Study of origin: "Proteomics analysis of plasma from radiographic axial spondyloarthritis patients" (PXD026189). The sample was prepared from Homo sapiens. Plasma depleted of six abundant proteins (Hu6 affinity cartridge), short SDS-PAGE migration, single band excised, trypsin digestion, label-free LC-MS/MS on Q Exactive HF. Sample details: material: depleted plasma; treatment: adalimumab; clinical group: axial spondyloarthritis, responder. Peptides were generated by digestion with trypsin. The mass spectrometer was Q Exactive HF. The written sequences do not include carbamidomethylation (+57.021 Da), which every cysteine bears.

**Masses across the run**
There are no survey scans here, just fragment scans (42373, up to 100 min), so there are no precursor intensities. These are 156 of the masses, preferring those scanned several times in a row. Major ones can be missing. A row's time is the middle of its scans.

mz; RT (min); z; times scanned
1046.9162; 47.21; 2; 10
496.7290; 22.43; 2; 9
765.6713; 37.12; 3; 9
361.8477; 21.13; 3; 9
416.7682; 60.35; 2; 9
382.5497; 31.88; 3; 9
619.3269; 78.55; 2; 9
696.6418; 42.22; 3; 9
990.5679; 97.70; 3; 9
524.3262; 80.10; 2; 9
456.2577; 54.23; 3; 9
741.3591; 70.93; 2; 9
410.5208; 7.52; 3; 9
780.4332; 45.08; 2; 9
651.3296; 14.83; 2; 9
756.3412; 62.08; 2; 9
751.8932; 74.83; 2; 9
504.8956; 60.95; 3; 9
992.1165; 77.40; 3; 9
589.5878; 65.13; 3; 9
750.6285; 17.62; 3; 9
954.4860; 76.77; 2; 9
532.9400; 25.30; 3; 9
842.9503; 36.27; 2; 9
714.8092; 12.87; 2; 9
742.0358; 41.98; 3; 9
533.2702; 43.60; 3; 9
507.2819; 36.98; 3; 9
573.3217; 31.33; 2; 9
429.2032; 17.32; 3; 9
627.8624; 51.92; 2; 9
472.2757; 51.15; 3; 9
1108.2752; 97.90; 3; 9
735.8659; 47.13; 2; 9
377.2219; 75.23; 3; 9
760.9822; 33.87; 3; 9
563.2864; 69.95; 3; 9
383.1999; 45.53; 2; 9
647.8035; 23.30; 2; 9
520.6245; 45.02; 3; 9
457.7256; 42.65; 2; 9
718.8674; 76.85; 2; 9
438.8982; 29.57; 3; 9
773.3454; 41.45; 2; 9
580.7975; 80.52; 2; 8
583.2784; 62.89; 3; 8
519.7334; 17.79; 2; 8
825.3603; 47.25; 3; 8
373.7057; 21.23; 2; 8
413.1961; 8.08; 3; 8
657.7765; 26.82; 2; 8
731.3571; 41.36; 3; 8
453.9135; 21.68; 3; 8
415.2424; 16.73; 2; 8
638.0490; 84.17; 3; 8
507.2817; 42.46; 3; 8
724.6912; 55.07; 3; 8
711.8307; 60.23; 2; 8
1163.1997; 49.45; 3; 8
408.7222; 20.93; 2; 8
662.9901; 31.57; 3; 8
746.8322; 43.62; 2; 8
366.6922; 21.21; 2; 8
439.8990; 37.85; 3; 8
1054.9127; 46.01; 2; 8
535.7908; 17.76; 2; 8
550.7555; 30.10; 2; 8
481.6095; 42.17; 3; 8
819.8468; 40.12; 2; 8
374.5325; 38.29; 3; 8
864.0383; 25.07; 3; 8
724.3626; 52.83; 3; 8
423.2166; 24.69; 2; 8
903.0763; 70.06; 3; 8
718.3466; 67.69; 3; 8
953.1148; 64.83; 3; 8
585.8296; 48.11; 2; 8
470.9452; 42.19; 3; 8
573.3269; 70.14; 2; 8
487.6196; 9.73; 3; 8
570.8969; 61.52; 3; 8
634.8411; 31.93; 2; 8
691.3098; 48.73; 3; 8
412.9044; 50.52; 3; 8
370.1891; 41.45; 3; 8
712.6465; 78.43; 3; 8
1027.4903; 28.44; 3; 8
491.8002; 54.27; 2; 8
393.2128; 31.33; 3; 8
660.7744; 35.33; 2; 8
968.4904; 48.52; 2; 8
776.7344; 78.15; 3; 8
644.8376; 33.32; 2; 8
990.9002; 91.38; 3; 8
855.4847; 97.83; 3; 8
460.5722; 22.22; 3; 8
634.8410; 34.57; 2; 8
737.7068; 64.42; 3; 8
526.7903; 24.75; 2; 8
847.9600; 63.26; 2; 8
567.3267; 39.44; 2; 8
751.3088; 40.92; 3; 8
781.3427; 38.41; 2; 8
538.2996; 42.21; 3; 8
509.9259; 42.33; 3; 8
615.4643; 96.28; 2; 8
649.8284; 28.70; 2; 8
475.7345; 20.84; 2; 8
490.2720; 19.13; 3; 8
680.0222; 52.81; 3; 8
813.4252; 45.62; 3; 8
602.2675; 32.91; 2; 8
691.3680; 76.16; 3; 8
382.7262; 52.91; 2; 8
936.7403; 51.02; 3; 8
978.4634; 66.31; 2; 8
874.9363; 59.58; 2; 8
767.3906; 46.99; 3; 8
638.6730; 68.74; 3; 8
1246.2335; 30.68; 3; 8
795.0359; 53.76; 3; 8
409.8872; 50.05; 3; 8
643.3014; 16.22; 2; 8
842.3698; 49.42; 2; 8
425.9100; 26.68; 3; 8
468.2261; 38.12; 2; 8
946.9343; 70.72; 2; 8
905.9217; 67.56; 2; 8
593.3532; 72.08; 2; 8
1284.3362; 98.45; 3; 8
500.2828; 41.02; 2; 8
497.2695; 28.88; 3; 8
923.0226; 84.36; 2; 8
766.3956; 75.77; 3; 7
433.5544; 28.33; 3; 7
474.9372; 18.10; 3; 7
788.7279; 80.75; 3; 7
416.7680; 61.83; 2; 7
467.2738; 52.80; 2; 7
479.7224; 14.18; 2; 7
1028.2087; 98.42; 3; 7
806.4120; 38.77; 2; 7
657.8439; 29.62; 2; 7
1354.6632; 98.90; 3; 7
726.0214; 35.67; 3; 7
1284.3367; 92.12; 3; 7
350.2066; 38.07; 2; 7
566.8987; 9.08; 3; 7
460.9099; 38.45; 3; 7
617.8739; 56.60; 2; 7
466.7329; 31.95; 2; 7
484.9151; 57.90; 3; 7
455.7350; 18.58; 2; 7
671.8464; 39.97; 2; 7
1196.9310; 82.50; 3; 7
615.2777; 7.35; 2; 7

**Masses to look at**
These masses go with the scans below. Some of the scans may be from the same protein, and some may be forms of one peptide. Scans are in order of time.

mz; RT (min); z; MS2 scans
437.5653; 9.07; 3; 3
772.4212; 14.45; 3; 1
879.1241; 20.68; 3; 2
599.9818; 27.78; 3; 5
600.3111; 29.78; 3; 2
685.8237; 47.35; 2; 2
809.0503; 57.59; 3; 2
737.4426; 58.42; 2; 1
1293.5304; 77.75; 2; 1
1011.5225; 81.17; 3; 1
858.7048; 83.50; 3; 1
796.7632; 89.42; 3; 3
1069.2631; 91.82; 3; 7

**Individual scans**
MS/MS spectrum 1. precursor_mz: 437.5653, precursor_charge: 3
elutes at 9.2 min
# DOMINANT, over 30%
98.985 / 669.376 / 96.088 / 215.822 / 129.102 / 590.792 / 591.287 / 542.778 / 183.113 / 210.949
Putative IDs:
1. KTPASSTSSSSIR via the M+2 peak, probability 0.50
Protein: Transcriptional protein SWT1 (SWT1, Q5T5J6), if the peptide is right
Assigned peaks:
y12++	590.79

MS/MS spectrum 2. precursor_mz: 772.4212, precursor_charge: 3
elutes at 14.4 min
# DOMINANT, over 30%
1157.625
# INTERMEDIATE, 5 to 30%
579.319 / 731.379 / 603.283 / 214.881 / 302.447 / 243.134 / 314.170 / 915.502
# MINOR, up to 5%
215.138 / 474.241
Putative IDs: unidentified

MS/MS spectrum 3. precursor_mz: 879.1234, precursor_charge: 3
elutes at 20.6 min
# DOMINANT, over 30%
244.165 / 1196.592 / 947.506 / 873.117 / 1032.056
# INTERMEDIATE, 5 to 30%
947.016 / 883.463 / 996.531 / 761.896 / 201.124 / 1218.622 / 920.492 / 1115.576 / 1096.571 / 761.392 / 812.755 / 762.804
Putative IDs:
1. SLNEEAVKKDNSVHW(+15.99)ERPQKPK, probability 0.35
Protein: Alpha-2-macroglobulin (A2M, P01023), if the peptide is right
Assigned peaks:
y2	244.17
y12++	761.39
y15++	947.02
y16++	996.53
y17++	1032.06
y18++	1096.57
b2	201.12
b20++	1196.59
p-H2O+++	873.12
y12++ 13C	761.90

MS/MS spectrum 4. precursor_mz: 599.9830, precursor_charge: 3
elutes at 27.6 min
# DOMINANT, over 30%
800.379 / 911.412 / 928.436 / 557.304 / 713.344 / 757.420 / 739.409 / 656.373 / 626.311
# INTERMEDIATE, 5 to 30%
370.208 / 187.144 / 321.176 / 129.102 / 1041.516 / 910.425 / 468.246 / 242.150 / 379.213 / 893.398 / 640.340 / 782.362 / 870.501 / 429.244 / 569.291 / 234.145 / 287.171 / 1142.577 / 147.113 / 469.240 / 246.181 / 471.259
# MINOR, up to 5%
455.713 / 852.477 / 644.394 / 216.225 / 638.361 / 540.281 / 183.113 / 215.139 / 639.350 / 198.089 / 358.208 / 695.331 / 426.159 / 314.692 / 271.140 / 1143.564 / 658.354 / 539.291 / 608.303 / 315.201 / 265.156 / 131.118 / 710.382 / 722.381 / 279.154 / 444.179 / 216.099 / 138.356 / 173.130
Putative IDs:
1. TGKAAQVTIQSSGTFSSK, probability 0.99
Protein: Alpha-2-macroglobulin (A2M, P01023)
Assigned peaks:
y1	147.11
y2	234.15
y3	321.18
y4	468.25
y5	569.29
y6	626.31
y7	713.34
y8	800.38
y9	928.44
y10	1041.52
y11	1142.58
b3	287.17
b4	358.21
b5	429.24
b6	557.30
b6++	279.15
b7	656.37
b8	757.42
b8++	379.21
b9	870.50
y1-H2O	129.10
y6-H2O	608.30
y7-H2O	695.33
y8-H2O	782.36
y9-H2O	910.43
y9-NH3	911.41
y9-H2O++	455.71
b6-H2O	539.29
b6-NH3	540.28
b7-H2O	638.36
b7-NH3	639.35
b8-H2O	739.41
b8-H2O++	370.21
TI-CO internal	187.14
QS-H2O internal	198.09
TI internal	215.14
QS internal	216.10
IQ internal	242.15
AAQ internal	271.14

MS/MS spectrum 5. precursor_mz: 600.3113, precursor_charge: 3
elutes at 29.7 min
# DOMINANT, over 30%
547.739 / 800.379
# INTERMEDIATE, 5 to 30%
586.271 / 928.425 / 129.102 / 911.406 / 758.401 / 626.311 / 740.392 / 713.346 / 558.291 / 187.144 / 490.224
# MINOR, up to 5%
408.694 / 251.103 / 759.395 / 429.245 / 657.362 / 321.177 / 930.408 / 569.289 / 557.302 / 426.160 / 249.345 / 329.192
Relative to scan 4, this peptide measures about 0.98 Da heavier. The peaks in common include that scan's b5, y3, y5, y6, y7, y8 and y9. Shifted by that mass: scan 4's b6 to 558.29, b7 to 657.36, b8 to 758.40.
Putative IDs:
1. TGKAAQ(+0.98)VTIQSSGTFSSK, probability 0.95
Protein: Alpha-2-macroglobulin (A2M, P01023)
Assigned peaks:
y3	321.18
y5	569.29
y6	626.31
y7	713.35
y8	800.38
y9	928.43
b5	429.25
b6	558.29
b7	657.36
b8	758.40
y1-H2O	129.10
y9-NH3	911.41
b8-H2O	740.39

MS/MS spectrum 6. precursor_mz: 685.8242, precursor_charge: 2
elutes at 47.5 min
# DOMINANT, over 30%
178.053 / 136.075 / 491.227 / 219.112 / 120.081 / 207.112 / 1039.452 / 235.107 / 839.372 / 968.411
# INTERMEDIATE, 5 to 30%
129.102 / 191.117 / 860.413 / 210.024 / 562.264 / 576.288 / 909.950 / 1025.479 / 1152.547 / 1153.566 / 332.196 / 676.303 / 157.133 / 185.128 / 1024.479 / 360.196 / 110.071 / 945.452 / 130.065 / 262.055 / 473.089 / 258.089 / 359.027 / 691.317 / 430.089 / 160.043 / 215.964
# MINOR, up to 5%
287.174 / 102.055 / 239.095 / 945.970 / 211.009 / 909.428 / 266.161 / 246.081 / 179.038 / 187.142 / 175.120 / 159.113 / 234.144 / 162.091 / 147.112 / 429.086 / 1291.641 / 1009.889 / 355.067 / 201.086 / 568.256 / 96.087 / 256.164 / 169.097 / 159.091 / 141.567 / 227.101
Putative IDs:
1. FAIAEYNAPCSK, probability 0.99
Protein: Alpha-2-macroglobulin (A2M, P01023)
Assigned peaks:
y1	147.11
y2	234.14
y4	491.23
y5	562.26
y6	676.30
y7	839.37
y8	968.41
y9	1039.45
y10	1152.55
b2	219.11
b3	332.20
y1-H2O	129.10
y10-NH3++	568.26
a2	191.12
AI-CO internal	157.13
AP internal	169.10
AI internal	185.13
AE internal	201.09
AIA internal	256.16
PC internal	258.09
imm E	102.06
imm F	120.08
imm Y	136.08

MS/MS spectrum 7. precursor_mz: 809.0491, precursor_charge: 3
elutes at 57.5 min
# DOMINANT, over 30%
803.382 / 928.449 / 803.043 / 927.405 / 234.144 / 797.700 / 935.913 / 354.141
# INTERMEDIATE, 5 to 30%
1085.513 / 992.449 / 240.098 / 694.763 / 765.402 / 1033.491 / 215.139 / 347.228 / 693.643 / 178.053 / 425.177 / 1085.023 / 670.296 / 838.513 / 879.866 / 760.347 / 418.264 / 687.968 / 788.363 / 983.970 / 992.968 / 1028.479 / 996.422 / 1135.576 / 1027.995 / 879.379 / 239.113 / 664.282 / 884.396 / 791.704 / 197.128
Putative IDs:
1. QQNAQGGFSSTQDTVVALHALSK with a calcium ion in place of two protons (+37.947 Da); the site is not settled, probability 0.40
Protein: Alpha-2-macroglobulin (A2M, P01023), if the peptide is right
Assigned peaks:
y2	234.14
y3	347.23
y4	418.26
y8	838.51
y18++	928.45
y20++	1028.00
y21++	1085.02
y19-NH3++	983.97
b2-H2O	239.11
b2-NH3	240.10
b3-NH3	354.14
b4-NH3	425.18
p-H2O+++	803.04
p-NH3+++	803.38

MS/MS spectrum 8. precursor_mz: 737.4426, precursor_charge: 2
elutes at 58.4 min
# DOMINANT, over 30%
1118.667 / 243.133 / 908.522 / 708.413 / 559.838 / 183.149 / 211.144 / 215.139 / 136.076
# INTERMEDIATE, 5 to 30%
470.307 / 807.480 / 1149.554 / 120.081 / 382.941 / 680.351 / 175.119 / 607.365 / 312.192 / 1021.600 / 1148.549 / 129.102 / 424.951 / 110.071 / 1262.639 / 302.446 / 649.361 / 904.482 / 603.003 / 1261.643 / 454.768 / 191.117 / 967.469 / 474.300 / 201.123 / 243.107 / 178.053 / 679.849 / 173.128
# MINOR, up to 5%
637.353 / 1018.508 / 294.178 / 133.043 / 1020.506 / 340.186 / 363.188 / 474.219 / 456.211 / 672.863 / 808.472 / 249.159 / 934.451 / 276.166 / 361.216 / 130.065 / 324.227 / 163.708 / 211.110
Putative IDs:
1. LEIPLTVTHPVVR, probability 0.99
Protein: Alpha-2-macroglobulin (A2M, P01023)
Assigned peaks:
y1	175.12
y4	470.31
y5	607.37
y6	708.41
y7	807.48
y8	908.52
y8++	454.77
y10	1118.67
y10++	559.84
b2	243.13
a2	215.14
TV-CO internal	173.13
IP-CO internal	183.15
TV internal	201.12
IP internal	211.14
PLT-H2O internal	294.18
PLT internal	312.19
IPL internal	324.23
EIP internal	340.19
PLTVTH internal	649.36
imm H	110.07

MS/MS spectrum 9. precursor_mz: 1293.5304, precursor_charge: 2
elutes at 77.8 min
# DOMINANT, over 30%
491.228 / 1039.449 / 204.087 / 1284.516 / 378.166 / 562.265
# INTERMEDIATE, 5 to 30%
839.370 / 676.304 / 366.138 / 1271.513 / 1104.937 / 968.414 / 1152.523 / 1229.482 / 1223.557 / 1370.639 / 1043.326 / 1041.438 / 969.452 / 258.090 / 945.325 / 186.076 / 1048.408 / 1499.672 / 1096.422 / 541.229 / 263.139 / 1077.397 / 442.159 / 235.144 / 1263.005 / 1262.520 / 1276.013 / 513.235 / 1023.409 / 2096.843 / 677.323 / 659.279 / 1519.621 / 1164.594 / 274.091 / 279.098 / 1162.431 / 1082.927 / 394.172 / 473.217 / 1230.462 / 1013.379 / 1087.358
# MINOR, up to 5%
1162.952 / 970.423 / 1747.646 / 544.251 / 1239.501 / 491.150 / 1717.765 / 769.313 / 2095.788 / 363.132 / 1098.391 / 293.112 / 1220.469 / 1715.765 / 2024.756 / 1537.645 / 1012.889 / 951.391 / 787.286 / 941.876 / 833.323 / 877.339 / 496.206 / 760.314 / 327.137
Relative to scan 6, the neutral mass is about 1215.41 Da heavier. The peaks in common include scan 6's y4, y5, y6, y7, y8, y9 and y10.
Putative IDs:
1. VYDYYETDEFAIAEYNAPCSK plus a potassium ion in place of a proton (+37.956 Da), site not determined, probability 0.90
Protein: Alpha-2-macroglobulin (A2M, P01023)
Assigned peaks:
y3	394.17
y4	491.23
y5	562.27
y6	676.30
y7	839.37
y8	968.41
y9	1039.45
y10	1152.52
y11	1223.56
y12	1370.64
y13	1499.67
y15	1715.77
y16++	941.88
y17++	1023.41
y18++	1104.94
y19++	1162.43
b2	263.14
b3	378.17
b4	541.23
b8	1087.36
b14	1747.65
b16	2024.76
b17	2095.79
y4-H2O	473.22
y5-H2O	544.25
y6-NH3	659.28
y8-NH3	951.39
y12-NH3++	677.32
y18-NH3++	1096.42
a2	235.14
a4	513.24
p-H2O++	1284.52
PC internal	258.09
YD internal	279.10
EY internal	293.11
YDY internal	442.16

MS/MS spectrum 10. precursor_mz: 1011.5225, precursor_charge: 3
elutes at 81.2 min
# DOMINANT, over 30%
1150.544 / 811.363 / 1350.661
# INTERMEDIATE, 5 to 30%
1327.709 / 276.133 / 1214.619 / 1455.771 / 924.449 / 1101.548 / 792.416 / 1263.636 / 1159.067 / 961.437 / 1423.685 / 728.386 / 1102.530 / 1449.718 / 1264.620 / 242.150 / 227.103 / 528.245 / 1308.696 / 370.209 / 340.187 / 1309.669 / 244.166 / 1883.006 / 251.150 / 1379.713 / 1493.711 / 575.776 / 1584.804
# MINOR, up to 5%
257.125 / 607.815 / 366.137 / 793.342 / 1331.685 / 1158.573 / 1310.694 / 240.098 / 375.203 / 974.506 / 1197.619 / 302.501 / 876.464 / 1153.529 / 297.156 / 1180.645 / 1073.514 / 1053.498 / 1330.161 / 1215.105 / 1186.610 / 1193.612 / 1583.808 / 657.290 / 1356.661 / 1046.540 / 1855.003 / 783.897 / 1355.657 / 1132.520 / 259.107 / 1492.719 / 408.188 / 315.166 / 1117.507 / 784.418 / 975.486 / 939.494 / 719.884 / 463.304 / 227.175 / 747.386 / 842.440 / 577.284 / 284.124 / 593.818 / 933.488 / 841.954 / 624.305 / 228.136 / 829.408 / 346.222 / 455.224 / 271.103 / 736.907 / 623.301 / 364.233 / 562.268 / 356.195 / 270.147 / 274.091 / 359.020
Putative IDs:
1. FQVDNNNRLLLQQVSLPELPGEYSMK, probability 0.99
Protein: Alpha-2-macroglobulin (A2M, P01023)
Assigned peaks:
y4	528.25
y5	657.29
y7	811.36
y8	924.45
y9	1053.50
y10	1150.54
y10++	575.78
y11	1263.64
y12	1350.66
y13	1449.72
b2	276.13
b3	375.20
b9	1101.55
b10	1214.62
b10++	607.82
b11	1327.71
b12	1455.77
b12++	728.39
b13	1583.81
b13++	792.42
b14++	841.95
b16	1883.01
y7-H2O	793.34
y10-H2O	1132.52
b2-NH3	259.11
b11-NH3	1310.69
b12-NH3++	719.88
b13-NH3++	783.90
b15-H2O++	876.46
b16-NH3++	933.49
b18-NH3++	1046.54
a16	1855.00
PE internal	227.10
LL internal	227.18
QV internal	228.14
LQ internal	242.15
QQ internal	257.13
PGE internal	284.12
QVS-H2O internal	297.16
QVS internal	315.17
LPE internal	340.19
QQV internal	356.20
LQQ internal	370.21
PELPGE internal	623.30

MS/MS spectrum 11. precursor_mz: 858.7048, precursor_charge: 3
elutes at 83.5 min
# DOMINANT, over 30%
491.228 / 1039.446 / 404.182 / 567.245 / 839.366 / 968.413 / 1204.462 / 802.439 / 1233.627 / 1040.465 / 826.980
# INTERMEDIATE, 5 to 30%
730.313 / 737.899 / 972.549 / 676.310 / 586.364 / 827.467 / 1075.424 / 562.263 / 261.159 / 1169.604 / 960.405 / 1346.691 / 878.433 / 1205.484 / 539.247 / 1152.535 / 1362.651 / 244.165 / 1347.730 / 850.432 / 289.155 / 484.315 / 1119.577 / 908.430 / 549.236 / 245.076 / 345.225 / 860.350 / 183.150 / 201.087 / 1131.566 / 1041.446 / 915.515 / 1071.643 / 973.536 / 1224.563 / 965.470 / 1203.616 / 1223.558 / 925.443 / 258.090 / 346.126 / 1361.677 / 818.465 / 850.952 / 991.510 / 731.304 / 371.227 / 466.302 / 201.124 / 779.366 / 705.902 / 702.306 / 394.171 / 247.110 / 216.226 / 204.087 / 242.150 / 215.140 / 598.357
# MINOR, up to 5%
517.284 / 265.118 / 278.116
Against scan 9, this peptide measures about 11.95 Da lighter. Recurring here: scan 9's y4, y5, y6, y7, y8, y9, y10 and y11. Moved by the same mass: scan 9's b8 to 1075.42.
Putative IDs:
1. (+26.02)-VYDYYETDEFAIAEYNAPCSK, probability 0.90
Protein: Alpha-2-macroglobulin (A2M, P01023)
Assigned peaks:
y3	394.17
y4	491.23
y5	562.26
y6	676.31
y7	839.37
y8	968.41
y9	1039.45
y10	1152.54
y11	1223.56
b2	289.16
b3	404.18
b4	567.25
b5	730.31
b7	960.41
b8	1075.42
b9	1204.46
b4-H2O	549.24
a2	261.16
a4	539.25
AE internal	201.09
DE internal	245.08
PC internal	258.09
YN internal	278.12
ETD internal	346.13
y11 13C	1224.56

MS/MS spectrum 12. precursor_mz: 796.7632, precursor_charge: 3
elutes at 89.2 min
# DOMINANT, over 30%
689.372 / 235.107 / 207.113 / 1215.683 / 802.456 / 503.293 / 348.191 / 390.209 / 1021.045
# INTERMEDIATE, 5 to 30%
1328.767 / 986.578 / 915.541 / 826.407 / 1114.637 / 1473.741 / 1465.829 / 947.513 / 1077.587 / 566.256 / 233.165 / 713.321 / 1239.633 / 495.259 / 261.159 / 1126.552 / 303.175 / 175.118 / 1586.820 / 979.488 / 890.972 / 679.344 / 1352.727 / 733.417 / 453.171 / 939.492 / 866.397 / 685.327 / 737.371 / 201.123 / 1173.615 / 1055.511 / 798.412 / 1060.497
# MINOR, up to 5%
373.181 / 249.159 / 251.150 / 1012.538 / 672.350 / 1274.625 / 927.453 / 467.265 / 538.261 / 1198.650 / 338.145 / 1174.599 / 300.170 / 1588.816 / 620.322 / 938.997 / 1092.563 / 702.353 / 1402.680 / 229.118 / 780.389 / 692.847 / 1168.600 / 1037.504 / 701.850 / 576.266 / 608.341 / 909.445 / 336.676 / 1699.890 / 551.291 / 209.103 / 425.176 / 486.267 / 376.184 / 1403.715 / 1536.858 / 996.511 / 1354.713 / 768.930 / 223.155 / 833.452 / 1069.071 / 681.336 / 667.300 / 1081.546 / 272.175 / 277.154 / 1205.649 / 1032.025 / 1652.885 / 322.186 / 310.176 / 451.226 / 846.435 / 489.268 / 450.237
Putative IDs:
1. AYIFIDEAHITQALIWLSQR, probability 0.99
Protein: Alpha-2-macroglobulin (A2M, P01023)
Assigned peaks:
y1	175.12
y2	303.18
y3	390.21
y4	503.29
y5	689.37
y6	802.46
y7	915.54
y8	986.58
y9	1114.64
y10	1215.68
y11	1328.77
y12	1465.83
y12++	733.42
y13	1536.86
y13++	768.93
y14++	833.45
y15++	890.97
y16++	947.51
y17++	1021.05
y18++	1077.59
b2	235.11
b3	348.19
b4	495.26
b5	608.34
b9	1060.50
b12++	701.85
b13	1473.74
b13++	737.37
b14	1586.82
b15	1699.89
y3-NH3	373.18
y4-NH3	486.27
y5-NH3	672.35
y5-NH3++	336.68
y10-NH3	1198.65
y16-NH3++	939.00
y17-NH3++	1012.54
y18-NH3++	1069.07
b12-H2O++	692.85
a2	207.11
a4	467.27
LS internal	201.12
AH internal	209.10
HI-CO internal	223.16
ID internal	229.12
IF-CO internal	233.17
YI-CO internal	249.16
HI internal	251.15
IF internal	261.16
IW-CO internal	272.18
YI internal	277.15
IW internal	300.17
AHI internal	322.19
EAH internal	338.15
FID internal	376.18
EAHI internal	451.23
DEAH internal	453.17
IFID internal	489.27
b12++ 13C	702.35
y16-NH3++ 13C	939.49

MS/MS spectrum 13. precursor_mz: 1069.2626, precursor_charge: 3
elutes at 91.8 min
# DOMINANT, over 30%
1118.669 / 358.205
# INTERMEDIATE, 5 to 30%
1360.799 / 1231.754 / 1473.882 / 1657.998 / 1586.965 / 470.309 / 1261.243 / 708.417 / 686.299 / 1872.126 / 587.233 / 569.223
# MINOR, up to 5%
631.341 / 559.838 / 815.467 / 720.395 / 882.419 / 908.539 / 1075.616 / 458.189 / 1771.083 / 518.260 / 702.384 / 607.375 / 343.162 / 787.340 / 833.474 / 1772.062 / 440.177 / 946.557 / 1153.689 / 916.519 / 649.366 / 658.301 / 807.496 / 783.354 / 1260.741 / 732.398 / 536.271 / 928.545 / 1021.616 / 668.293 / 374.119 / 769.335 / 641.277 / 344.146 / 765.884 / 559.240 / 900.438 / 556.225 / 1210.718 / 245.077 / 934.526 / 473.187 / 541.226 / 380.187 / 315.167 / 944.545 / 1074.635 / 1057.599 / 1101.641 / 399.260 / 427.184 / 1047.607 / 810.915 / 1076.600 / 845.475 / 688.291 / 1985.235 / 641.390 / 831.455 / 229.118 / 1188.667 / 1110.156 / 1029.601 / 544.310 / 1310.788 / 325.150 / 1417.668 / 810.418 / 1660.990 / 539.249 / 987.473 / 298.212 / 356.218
Compared with scan 8, the neutral mass is about 1731.90 Da heavier. Recurring here: scan 8's y4, y5, y6, y7, y8, y10 and y10++.
Putative IDs:
1. GGVEDEVTLSAYITIALLEIPLTVTHPVVR, probability 0.99
Protein: Alpha-2-macroglobulin (A2M, P01023)
Assigned peaks:
y4	470.31
y5	607.38
y6	708.42
y7	807.50
y8	908.54
y9	1021.62
y10	1118.67
y10++	559.84
y11	1231.75
y12	1360.80
y13	1473.88
y14	1586.97
y15	1658.00
y16	1771.08
y17	1872.13
y18	1985.24
y19++	1074.64
y20++	1110.16
y21++	1153.69
y23++	1260.74
b4	343.16
b5	458.19
b6	587.23
b7	686.30
b8	787.34
b9	900.44
b10	987.47
y10-NH3	1101.64
b4-H2O	325.15
b5-H2O	440.18
b6-H2O	569.22
b7-H2O	668.29
b8-H2O	769.34
b9-H2O	882.42
b14-H2O	1417.67
a4	315.17
a6	559.24
a7	658.30
VE internal	229.12
ED internal	245.08
IAL internal	298.21
VED internal	344.15
LLE internal	356.22
EDE internal	374.12
ITIA internal	399.26
VEDE internal	473.19
PLTVTH internal	649.37
y23++ 13C	1261.24

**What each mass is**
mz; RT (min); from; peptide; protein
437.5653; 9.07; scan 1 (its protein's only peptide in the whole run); KTPASSTSSSSIR via the M+2 peak (uncertain); SWT1, if the peptide is right (rests on one peptide)
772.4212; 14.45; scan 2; unknown; -
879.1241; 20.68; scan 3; SLNEEAVKKDNSVHW(+15.99)ERPQKPK (only a guess); A2M, if the peptide is right
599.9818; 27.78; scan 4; TGKAAQVTIQSSGTFSSK; A2M
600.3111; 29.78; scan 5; TGKAAQ(+0.98)VTIQSSGTFSSK; A2M
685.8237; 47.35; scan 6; FAIAEYNAPCSK; A2M
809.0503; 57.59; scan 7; QQNAQGGFSSTQDTVVALHALSK with a calcium ion in place of two protons (+37.947 Da) (unlocalised) (only a guess); A2M, if the peptide is right
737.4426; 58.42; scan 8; LEIPLTVTHPVVR; A2M
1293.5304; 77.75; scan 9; VYDYYETDEFAIAEYNAPCSK with a potassium ion in place of a proton (+37.956 Da) (unlocalised); A2M
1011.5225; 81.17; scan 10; FQVDNNNRLLLQQVSLPELPGEYSMK; A2M
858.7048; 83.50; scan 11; (+26.02)-VYDYYETDEFAIAEYNAPCSK; A2M
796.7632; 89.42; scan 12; AYIFIDEAHITQALIWLSQR; A2M
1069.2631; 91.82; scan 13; GGVEDEVTLSAYITIALLEIPLTVTHPVVR; A2M

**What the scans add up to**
- Scans 4, 5, 6, 8, 9, 10, 11, 12 and 13: 7 peptides of Alpha-2-macroglobulin (A2M, P01023). These scans cover residues 1054-1073, 1093-1122, 1272-1315 and 1449-1469 of its 1474 residues. Scans 3 and 7 may belong here too.